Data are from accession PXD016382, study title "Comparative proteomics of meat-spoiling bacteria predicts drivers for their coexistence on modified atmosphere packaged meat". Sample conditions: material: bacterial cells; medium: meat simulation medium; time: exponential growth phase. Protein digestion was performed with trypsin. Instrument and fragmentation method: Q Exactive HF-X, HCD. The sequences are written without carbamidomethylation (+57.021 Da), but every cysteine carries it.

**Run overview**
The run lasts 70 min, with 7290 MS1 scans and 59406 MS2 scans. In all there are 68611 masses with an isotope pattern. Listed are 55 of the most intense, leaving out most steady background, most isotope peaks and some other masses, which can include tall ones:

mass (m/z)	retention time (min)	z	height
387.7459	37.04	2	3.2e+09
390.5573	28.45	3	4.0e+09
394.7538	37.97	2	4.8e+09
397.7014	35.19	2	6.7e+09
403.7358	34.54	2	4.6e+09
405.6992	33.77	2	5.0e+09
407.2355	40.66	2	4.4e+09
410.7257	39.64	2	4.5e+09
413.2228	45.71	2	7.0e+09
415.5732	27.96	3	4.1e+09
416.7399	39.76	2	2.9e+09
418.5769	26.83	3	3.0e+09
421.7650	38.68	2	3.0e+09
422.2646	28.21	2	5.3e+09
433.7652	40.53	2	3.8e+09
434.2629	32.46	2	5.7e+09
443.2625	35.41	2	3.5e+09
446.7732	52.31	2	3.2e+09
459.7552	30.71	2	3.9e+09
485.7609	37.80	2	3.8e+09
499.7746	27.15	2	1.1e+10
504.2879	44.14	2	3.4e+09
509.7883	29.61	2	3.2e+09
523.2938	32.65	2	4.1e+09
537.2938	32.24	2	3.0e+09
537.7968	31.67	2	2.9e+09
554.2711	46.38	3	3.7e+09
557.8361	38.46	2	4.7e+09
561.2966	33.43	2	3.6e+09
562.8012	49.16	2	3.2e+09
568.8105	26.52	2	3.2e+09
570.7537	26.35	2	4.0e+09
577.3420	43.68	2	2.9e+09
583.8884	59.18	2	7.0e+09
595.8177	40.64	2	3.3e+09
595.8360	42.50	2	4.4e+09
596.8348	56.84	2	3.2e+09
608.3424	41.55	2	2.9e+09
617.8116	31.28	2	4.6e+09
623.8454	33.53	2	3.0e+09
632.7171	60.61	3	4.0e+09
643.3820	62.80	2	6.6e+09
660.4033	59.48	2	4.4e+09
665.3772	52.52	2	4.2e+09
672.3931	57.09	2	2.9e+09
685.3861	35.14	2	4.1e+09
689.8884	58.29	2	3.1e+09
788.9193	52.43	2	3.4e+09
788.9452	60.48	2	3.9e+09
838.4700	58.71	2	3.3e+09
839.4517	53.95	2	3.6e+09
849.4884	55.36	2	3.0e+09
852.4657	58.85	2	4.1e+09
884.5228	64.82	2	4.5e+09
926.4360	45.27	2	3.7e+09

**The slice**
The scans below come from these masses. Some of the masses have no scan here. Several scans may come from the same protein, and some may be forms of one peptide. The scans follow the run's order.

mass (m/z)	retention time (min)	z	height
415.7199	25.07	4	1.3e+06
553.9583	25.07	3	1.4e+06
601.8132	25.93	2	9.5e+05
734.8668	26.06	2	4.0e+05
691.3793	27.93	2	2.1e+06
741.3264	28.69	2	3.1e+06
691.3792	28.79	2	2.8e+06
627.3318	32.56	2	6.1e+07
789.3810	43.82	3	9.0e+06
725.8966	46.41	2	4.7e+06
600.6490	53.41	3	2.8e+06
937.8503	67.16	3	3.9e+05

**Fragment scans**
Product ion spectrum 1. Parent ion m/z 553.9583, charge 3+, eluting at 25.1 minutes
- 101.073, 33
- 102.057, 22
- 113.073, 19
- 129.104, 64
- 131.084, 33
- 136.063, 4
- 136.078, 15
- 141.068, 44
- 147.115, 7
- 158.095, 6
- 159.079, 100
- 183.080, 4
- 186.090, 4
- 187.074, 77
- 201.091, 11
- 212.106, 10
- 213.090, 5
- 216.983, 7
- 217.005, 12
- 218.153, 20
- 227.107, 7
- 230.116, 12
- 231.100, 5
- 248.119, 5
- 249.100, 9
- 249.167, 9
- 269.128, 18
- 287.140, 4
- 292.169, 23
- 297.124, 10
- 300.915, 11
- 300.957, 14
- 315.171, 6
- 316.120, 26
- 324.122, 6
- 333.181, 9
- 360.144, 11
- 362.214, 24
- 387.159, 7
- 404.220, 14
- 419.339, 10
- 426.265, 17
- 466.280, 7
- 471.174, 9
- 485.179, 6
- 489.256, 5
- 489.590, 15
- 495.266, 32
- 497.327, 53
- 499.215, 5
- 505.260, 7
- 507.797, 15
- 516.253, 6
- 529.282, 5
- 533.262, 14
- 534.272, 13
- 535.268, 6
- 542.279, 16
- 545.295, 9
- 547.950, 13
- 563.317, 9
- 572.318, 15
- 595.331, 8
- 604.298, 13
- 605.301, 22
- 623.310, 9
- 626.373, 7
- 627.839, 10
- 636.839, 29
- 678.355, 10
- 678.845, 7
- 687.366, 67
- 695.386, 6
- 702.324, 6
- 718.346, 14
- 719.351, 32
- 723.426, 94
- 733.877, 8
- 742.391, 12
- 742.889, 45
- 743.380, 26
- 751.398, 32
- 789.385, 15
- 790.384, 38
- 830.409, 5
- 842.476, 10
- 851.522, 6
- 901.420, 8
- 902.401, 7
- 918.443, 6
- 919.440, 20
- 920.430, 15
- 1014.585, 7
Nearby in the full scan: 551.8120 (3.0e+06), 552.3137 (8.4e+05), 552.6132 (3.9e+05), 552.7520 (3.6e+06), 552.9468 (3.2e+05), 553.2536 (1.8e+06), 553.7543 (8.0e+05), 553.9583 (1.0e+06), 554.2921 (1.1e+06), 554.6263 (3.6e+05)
Best hit: GTQTEEYKPEPPRK
Estimated confidence: 0.99
Assigned peaks:
101.07	Q immonium
102.06	E immonium
129.10	y1-H2O
131.08	a2
136.08	Y immonium
141.07	b2-H2O
147.12	y1
159.08	b2
212.11	internal TQ-H2O
213.09	internal TE-H2O
227.11	internal PE
230.12	internal TQ
231.10	internal TE
249.17	y4++
269.13	b3-H2O
287.14	b3
292.17	internal YK
360.14	internal TEE
362.21	y6++
426.27	y7++
497.33	y4
507.80	y8++
547.95	prec-H2O+++
563.32	y9-H2O++
572.32	y9++
626.37	y5
627.84	y10-H2O++
636.84	y10++
678.36	y11-H2O++
687.37	y11++
723.43	y6
742.39	y12-H2O++
742.89	y12-NH3++
751.40	y12++
851.52	y7
1014.59	y8

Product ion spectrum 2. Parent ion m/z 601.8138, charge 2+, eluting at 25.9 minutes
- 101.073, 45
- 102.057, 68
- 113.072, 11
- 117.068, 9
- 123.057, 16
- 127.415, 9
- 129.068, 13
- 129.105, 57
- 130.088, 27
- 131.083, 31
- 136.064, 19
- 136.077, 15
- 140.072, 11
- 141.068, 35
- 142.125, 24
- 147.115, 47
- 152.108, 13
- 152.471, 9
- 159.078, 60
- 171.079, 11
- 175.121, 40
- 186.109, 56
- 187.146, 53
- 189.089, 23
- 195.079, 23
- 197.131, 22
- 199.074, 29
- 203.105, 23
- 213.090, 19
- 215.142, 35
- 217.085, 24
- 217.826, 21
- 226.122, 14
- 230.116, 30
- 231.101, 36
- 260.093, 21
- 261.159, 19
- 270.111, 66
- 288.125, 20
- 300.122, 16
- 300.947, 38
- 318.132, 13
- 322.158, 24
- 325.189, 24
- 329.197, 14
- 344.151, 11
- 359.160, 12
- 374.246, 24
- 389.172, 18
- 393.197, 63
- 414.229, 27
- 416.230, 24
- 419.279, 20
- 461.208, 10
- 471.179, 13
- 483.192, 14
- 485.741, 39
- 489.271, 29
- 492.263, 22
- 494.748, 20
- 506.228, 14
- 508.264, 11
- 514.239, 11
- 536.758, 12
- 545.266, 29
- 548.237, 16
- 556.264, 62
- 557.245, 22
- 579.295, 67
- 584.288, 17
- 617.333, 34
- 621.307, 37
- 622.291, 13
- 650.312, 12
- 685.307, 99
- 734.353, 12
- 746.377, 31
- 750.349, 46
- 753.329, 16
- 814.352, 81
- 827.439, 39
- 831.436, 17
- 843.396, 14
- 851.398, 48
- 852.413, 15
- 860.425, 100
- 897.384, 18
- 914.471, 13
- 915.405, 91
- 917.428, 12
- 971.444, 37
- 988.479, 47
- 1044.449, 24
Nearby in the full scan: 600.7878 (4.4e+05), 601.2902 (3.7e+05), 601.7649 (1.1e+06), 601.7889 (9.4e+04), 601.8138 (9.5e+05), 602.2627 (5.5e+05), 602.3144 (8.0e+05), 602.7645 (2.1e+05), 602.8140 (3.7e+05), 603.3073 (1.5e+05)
Best hit: LTQNEQDNIK
Estimated confidence: 0.99
Assigned peaks:
101.07	Q immonium
102.06	E immonium
129.11	y1-H2O
130.09	y1-NH3
147.12	y1
187.15	a2
197.13	b2-H2O
215.14	b2
325.19	b3-H2O
374.25	y3
485.74	y8-H2O++
489.27	y4
494.75	y8++
536.76	y9-NH3++
545.27	y9++
617.33	y5
746.38	y6
843.40	y7-NH3
860.43	y7
971.44	y8-NH3
988.48	y8

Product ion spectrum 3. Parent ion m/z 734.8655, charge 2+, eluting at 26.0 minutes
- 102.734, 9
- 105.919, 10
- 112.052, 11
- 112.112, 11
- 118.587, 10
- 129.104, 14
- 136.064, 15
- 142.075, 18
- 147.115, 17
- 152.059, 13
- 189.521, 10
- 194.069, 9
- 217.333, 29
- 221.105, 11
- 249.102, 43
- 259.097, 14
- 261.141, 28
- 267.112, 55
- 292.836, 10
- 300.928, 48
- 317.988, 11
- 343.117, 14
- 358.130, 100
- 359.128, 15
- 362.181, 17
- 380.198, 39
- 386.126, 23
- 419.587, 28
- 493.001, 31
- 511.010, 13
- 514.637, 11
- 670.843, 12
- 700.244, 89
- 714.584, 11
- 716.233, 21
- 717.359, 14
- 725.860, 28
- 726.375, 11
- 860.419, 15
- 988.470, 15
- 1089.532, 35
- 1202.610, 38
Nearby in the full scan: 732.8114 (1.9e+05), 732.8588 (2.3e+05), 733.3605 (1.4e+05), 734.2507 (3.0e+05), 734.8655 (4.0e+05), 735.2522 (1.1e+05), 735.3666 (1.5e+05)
Relative to scan 2, the neutral mass is about 266.10 Da heavier. The peaks in common include scan 2's y1, y7 and y8.
Best hit: EHLTQNEQDNIK
Estimated confidence: 0.99
Assigned peaks:
129.10	y1-H2O
147.12	y1
249.10	b2-H2O
267.11	b2
362.18	b6++
380.20	b3
725.86	prec-H2O++
860.42	y7
988.47	y8
1089.53	y9
1202.61	y10

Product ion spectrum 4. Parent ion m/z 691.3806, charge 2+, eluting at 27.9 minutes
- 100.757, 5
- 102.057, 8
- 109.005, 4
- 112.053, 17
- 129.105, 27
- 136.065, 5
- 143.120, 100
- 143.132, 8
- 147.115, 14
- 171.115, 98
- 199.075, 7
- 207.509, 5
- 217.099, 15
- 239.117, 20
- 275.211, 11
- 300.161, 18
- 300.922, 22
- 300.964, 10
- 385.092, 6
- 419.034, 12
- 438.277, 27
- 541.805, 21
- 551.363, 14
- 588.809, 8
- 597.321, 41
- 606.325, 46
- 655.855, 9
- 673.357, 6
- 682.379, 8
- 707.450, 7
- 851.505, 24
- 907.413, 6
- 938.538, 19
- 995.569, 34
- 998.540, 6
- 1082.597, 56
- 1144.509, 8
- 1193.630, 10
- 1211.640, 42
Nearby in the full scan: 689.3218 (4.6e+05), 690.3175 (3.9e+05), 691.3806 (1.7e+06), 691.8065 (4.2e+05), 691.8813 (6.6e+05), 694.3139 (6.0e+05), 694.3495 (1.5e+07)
Best hit: AVESGSGSGVIYKK
Estimated confidence: 0.99
Assigned peaks:
102.06	E immonium
129.11	y1-H2O
143.12	a2
147.12	y1
171.12	b2
275.21	y2
300.16	b3
438.28	y3
541.81	y11++
551.36	y4
597.32	y12-H2O++
606.33	y12++
655.86	y13++
682.38	prec-H2O++
707.45	y6
851.51	y8
938.54	y9
995.57	y10
1082.60	y11
1193.63	y12-H2O
1211.64	y12

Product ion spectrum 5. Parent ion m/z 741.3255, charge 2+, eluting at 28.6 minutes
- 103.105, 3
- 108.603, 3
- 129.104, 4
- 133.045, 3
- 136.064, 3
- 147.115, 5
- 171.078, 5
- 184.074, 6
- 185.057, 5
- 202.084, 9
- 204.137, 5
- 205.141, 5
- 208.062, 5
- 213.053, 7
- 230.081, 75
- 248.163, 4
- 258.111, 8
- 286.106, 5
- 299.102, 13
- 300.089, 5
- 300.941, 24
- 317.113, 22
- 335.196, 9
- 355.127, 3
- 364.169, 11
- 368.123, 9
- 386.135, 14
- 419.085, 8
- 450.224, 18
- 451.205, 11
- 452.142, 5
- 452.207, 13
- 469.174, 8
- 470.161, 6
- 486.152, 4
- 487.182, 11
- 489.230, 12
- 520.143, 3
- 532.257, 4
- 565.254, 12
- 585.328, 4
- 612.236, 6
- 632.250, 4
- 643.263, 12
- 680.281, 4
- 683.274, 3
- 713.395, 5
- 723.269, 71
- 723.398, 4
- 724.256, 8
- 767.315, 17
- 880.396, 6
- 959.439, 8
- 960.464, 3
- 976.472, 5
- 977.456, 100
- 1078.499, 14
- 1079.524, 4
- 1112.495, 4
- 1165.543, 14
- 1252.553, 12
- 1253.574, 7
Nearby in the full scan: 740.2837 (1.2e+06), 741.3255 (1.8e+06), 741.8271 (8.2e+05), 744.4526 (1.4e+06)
Best hit: NDSSTPLSDDN[Deamidated]STK
Estimated confidence: 0.99
Assigned peaks:
129.10	y1-H2O
147.12	y1
202.08	a2
213.05	b2-NH3
230.08	b2
248.16	y2
299.10	b3-H2O
300.09	b3-NH3
317.11	b3
335.20	y3
386.14	b4-H2O
450.22	y4
487.18	b5-H2O
489.23	y9++
565.25	y5
643.26	internal PLSDDN[Deamidated]
680.28	y6
767.32	y7
880.40	y8
959.44	y9-H2O
977.46	y9
1078.50	y10
1165.54	y11
1252.55	y12

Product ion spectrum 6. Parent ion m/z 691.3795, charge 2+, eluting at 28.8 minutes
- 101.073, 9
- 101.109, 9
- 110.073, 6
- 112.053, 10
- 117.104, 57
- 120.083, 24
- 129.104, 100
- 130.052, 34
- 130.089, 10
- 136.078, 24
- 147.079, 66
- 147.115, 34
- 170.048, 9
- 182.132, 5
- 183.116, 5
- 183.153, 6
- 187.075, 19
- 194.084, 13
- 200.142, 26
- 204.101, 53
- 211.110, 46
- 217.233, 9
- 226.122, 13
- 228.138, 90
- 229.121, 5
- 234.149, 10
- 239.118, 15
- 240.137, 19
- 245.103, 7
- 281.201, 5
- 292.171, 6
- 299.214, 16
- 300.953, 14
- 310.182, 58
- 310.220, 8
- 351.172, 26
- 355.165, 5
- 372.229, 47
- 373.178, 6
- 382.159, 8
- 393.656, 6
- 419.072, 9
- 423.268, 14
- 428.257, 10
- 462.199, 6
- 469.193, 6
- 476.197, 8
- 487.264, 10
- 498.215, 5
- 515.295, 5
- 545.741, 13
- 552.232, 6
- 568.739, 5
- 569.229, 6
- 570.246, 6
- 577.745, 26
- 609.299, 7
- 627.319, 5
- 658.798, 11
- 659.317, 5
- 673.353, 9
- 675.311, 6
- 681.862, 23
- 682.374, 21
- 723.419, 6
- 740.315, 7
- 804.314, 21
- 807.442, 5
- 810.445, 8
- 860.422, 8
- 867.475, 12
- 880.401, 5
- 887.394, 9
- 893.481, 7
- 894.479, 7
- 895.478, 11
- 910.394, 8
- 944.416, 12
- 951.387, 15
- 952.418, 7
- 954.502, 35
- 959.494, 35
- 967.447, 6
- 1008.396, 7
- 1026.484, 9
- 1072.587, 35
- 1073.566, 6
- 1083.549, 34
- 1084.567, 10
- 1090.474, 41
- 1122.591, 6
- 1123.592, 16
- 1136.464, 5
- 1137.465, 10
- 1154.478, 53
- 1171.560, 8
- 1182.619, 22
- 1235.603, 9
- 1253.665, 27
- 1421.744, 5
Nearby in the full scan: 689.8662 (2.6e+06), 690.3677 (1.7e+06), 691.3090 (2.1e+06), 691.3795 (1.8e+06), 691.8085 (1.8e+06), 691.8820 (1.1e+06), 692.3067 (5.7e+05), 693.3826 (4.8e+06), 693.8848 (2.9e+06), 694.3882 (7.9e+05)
Best hit: KAVESGSGSGVIYK
Estimated confidence: 0.99
Assigned peaks:
101.11	a1
129.10	y1-H2O
130.09	y1-NH3
136.08	Y immonium
147.12	y1
182.13	b2-H2O
183.12	b2-NH3
200.14	b2
281.20	b3-H2O
292.17	y2-H2O
299.21	b3
310.18	y2
373.18	internal VESG
423.27	y3
428.26	b4
515.30	b5
682.37	prec-H2O++
723.42	y7
810.45	y8
860.42	b10
867.48	y9
954.50	y10
959.49	b11
1072.59	b12
1083.55	y11
1182.62	y12
1253.67	y13

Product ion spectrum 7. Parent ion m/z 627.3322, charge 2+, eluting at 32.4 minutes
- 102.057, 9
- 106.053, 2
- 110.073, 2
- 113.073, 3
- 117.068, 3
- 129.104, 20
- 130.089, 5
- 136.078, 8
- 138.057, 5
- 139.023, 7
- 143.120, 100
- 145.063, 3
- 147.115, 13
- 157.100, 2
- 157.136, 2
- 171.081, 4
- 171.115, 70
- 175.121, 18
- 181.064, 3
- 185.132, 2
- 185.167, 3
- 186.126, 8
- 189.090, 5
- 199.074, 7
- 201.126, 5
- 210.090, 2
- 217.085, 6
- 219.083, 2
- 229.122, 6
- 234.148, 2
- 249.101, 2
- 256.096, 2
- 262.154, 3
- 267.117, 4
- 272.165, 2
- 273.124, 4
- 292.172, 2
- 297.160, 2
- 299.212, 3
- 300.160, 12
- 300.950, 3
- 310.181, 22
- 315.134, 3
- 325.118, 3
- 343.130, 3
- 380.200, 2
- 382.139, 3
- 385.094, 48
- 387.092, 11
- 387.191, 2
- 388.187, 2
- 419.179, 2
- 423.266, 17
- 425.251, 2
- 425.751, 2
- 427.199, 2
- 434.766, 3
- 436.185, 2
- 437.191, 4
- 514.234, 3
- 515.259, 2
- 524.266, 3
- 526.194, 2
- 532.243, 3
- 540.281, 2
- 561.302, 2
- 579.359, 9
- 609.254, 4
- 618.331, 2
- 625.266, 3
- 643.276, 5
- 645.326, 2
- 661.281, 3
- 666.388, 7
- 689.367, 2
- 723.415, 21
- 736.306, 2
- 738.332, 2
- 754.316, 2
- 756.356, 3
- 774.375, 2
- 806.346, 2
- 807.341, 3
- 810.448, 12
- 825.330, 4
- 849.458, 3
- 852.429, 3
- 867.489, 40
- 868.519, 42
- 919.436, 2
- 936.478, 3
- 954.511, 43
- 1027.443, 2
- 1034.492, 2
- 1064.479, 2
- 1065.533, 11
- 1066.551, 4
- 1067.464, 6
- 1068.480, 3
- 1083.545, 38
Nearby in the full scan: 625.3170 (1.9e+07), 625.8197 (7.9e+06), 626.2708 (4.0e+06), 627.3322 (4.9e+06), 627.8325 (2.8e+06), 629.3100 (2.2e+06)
Compared with scan 6, this peptide measures about 128.09 Da lighter. Recurring here: that scan's y1, y2, y3, y7, y8, y10 and y11. Moved by the same mass: that scan's b3 to 171.12 (b2 here), b4 to 300.16 (b3 here), b5 to 387.19 (b4 here).
Best hit: AVESGSGSGVIYK
Estimated confidence: 0.99
Assigned peaks:
102.06	E immonium
117.07	internal SG-CO
129.10	y1-H2O
130.09	y1-NH3
136.08	Y immonium
143.12	a2
145.06	internal SG
147.12	y1
157.10	internal GV
171.12	b2
189.09	internal ES-CO
199.07	internal ES-H2O
201.13	internal VE-CO
217.09	internal ES
229.12	internal VE
272.17	a3
292.17	y2-H2O
300.16	b3
310.18	y2
387.19	b4
423.27	y3
579.36	y5
618.33	prec-H2O++
666.39	y6
723.42	y7
810.45	y8
849.46	y9-H2O
954.51	y10
1065.53	y11-H2O
1083.55	y11

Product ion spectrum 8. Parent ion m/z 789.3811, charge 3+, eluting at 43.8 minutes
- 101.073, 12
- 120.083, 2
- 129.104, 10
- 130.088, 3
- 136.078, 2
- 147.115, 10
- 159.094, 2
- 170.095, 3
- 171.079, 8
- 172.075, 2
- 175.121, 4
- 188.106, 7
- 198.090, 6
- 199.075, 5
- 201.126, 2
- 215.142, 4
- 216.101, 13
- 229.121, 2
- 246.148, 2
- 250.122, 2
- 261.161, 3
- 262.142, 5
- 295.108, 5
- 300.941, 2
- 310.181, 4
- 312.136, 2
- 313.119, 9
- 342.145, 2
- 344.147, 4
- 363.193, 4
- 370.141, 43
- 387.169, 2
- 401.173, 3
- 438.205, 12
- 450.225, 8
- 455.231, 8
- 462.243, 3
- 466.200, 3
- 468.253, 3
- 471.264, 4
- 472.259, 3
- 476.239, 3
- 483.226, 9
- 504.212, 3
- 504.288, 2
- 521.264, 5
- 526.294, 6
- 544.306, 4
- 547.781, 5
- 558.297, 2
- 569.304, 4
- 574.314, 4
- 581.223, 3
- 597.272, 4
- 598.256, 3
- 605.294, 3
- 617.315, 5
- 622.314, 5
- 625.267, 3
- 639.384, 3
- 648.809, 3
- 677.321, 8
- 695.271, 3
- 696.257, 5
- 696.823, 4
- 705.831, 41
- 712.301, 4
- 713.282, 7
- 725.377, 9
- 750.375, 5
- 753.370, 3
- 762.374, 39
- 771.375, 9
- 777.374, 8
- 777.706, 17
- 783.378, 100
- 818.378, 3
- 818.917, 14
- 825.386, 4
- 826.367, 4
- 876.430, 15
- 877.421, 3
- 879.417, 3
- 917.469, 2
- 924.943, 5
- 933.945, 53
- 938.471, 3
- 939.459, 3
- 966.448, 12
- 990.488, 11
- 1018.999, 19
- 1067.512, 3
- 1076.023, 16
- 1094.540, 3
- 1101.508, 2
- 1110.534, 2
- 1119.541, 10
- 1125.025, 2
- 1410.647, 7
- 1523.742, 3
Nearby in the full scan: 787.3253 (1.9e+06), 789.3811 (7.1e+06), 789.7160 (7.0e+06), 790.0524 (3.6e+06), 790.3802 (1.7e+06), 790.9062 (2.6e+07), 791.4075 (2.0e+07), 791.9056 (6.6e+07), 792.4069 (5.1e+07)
Best hit: QSNGLDDILGGSDKSEQTASTDK
Estimated confidence: 0.99
Assigned peaks:
101.07	a1
129.10	y1-H2O
130.09	y1-NH3
147.12	y1
172.08	internal NG
188.11	a2
198.09	b2-H2O
199.08	b2-NH3
201.13	internal LD-CO
216.10	b2
229.12	internal LD
262.14	y2
312.14	b3-H2O
313.12	b3-NH3
344.15	internal LDD
363.19	y3
370.14	b4-NH3
387.17	b4
401.17	internal GLDD
450.23	y4
483.23	b5-NH3
521.26	y5
547.78	y10++
597.27	b6-H2O
598.26	b6-NH3
605.29	y11++
622.31	y6
648.81	y12++
677.32	y13++
696.82	y14-H2O++
705.83	y14++
712.30	b7-H2O
713.28	b7-NH3
750.38	y7
753.37	y15-H2O++
762.37	y15++
783.38	prec-H2O+++
818.92	y16++
825.39	b8-H2O
826.37	b8-NH3
876.43	y17++
879.42	y8
924.94	y18-H2O++
933.95	y18++
938.47	b9-H2O
939.46	b9-NH3
966.45	y9
990.49	y19++
1019.00	y20++
1067.51	y21-NH3++
1076.02	y21++
1094.54	y10
1101.51	b22-H2O++
1110.53	y22-H2O++
1119.54	y22++
1410.65	y14
1523.74	y15

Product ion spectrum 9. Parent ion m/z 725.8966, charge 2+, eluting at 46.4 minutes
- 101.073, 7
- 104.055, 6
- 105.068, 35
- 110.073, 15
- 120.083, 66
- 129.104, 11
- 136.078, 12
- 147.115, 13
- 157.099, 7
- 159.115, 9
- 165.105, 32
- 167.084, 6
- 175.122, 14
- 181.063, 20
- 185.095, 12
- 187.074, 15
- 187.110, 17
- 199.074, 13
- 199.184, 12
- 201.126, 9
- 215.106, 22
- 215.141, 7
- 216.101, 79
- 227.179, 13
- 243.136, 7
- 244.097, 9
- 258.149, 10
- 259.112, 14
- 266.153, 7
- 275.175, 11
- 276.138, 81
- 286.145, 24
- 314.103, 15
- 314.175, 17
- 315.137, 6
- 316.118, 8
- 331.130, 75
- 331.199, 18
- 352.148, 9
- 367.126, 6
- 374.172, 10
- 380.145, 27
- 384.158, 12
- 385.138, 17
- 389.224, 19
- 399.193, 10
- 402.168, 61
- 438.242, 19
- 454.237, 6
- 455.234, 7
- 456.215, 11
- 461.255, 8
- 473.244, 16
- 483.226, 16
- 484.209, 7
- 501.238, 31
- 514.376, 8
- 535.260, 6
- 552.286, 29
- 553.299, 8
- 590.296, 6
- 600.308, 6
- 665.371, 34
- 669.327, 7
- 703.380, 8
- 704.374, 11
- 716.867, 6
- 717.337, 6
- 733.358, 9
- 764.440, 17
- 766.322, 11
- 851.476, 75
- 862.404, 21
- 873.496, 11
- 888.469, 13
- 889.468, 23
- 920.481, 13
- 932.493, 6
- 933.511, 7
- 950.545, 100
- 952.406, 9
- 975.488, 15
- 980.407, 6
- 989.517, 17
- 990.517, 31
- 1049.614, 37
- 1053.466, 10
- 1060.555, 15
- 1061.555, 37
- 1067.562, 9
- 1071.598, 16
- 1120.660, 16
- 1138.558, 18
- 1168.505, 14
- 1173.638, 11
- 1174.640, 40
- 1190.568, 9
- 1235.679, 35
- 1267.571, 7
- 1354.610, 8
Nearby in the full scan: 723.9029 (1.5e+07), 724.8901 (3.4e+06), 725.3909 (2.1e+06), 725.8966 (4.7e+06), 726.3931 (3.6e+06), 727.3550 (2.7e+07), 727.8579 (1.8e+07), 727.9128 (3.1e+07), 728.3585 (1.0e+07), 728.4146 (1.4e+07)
Best hit: SQDAVVSVLNYQK
Estimated confidence: 0.90
Assigned peaks:
101.07	Q immonium
129.10	y1-H2O
136.08	Y immonium
147.12	y1
159.12	internal VS-CO
187.07	internal DA
187.11	internal VS
199.07	b2-NH3
216.10	b2
244.10	internal QD
258.15	y2-NH3
275.18	y2
286.15	internal DAV
314.10	b3-NH3
315.14	internal QDA
331.13	b3
374.17	a4
384.16	b4-H2O
385.14	b4-NH3
402.17	b4
438.24	y3
473.24	a5
483.23	b5-H2O
484.21	b5-NH3
501.24	b5
535.26	y4-NH3
552.29	y4
600.31	b6
665.37	y5
669.33	b7-H2O
764.44	y6
851.48	y7
933.51	y8-NH3
950.55	y8
1049.61	y9
1120.66	y10
1235.68	y11

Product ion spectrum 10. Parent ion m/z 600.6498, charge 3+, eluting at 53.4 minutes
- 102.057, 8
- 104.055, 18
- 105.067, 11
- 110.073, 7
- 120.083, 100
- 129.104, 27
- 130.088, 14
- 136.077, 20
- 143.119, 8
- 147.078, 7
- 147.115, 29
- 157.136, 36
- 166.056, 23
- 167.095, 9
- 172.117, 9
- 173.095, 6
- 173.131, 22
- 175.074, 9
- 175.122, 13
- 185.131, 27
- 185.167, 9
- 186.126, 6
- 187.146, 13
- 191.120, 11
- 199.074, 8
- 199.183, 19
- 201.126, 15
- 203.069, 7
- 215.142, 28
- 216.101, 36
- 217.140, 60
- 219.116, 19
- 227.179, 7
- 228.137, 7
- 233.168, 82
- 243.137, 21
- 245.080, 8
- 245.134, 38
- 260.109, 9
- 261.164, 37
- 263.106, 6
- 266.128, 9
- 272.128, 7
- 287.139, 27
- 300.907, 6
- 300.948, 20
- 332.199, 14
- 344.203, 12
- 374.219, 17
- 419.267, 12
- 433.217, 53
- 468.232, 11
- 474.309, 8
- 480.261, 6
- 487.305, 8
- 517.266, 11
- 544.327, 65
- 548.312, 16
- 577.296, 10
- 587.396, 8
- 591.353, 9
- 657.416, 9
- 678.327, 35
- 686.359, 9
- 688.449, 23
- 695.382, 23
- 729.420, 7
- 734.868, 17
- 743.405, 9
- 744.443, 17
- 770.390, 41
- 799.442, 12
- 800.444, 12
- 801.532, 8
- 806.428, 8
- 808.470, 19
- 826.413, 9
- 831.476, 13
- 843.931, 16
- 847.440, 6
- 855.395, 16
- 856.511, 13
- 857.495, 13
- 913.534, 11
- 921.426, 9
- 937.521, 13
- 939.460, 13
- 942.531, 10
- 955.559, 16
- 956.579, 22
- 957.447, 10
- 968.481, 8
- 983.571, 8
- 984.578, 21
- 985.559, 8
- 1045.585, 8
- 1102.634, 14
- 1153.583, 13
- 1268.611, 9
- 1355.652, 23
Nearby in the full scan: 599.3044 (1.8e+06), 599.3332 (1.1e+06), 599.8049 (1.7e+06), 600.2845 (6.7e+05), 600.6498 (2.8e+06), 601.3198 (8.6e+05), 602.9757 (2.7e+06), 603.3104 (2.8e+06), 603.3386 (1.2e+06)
Best hit: IFALSDSEELFESGKK
Estimated confidence: 0.99
Assigned peaks:
102.06	E immonium
120.08	F immonium
129.10	y1-H2O
130.09	y1-NH3
147.12	y1
233.17	a2
261.16	b2
332.20	b3
419.27	y4
548.31	y5
577.30	y10++
678.33	y12++
695.38	y6
734.87	y13++
770.39	y14++
808.47	y7
843.93	y15++
937.52	y8
1153.58	y10
1268.61	y11
1355.65	y12

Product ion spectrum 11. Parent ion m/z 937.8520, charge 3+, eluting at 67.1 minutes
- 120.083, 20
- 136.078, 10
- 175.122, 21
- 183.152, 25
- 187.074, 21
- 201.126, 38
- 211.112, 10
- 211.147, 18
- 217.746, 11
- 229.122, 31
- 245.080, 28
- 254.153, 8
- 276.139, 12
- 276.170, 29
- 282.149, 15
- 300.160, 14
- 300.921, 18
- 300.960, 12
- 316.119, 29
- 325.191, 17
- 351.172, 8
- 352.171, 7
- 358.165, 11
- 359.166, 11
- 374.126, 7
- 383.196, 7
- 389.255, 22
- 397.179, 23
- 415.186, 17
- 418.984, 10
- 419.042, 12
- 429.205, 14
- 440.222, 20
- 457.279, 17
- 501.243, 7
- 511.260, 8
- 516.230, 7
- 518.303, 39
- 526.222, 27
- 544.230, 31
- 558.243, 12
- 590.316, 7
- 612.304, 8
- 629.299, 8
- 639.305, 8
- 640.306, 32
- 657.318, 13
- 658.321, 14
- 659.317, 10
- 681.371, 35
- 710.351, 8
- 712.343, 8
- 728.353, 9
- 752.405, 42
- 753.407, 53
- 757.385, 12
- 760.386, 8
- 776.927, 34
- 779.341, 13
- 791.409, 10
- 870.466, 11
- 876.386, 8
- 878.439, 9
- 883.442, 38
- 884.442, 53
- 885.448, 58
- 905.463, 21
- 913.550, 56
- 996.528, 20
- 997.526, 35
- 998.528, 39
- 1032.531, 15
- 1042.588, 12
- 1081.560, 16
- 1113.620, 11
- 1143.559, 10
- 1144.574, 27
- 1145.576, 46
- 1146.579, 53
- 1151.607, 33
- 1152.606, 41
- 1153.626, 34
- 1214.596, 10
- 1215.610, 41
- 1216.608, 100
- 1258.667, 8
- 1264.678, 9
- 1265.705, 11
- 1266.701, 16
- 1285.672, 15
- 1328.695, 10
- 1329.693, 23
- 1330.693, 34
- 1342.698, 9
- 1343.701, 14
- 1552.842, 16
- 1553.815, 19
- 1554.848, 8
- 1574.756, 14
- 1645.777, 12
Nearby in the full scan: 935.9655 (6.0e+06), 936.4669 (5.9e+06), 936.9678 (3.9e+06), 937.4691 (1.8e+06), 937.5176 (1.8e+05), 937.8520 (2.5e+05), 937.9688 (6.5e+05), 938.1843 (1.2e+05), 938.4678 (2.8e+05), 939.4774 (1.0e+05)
Best hit: LASAEVEGIGFAIPINDAEPIINSLEK with an M+1 precursor
Estimated confidence: 0.90
Assigned peaks:
120.08	F immonium
254.15	b3-H2O
325.19	b4-H2O
457.28	y8++
590.32	y5
757.39	b8
776.93	y14++
870.47	b9
913.55	y8
1042.59	y9
1113.62	y10
1145.58	b12
1146.58	b12 isotope
1258.67	b13
1342.70	y12
1343.70	y12 isotope
1552.84	y14

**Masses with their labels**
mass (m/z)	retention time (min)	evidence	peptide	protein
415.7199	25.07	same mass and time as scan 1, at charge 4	GTQTEEYKPEPPRK	Serine protease (A0A1D2LMJ5)
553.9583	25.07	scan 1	GTQTEEYKPEPPRK	Serine protease (A0A1D2LMJ5)
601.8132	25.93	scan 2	LTQNEQDNIK	Serine protease (A0A1D2LMJ5)
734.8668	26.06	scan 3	EHLTQNEQDNIK	Serine protease (A0A1D2LMJ5)
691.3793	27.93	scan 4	AVESGSGSGVIYKK	Serine protease (A0A1D2LMJ5)
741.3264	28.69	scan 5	NDSSTPLSDDN[Deamidated]STK	Serine protease (A0A1D2LMJ5)
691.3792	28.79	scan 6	KAVESGSGSGVIYK	Serine protease (A0A1D2LMJ5)
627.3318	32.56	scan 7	AVESGSGSGVIYK	Serine protease (A0A1D2LMJ5)
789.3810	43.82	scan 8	QSNGLDDILGGSDKSEQTASTDK	Serine protease (A0A1D2LMJ5)
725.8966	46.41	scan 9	SQDAVVSVLNYQK	Serine protease (A0A1D2LMJ5)
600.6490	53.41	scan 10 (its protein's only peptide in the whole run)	IFALSDSEELFESGKK	Sodium:proton antiporter (A0A1D2KTD2) (rests on one peptide)
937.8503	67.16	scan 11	LASAEVEGIGFAIPINDAEPIINSLEK with an M+1 precursor	Serine protease (A0A1D2LMJ5)

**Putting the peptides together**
- Scans 1, 2, 3, 4, 5, 6, 7, 8, 9 and 11: 10 peptides of Serine protease (CNY62_05420, A0A1D2LMJ5). These scans cover residues 9-34, 70-83, 108-157 and 302-328 of its 442 residues.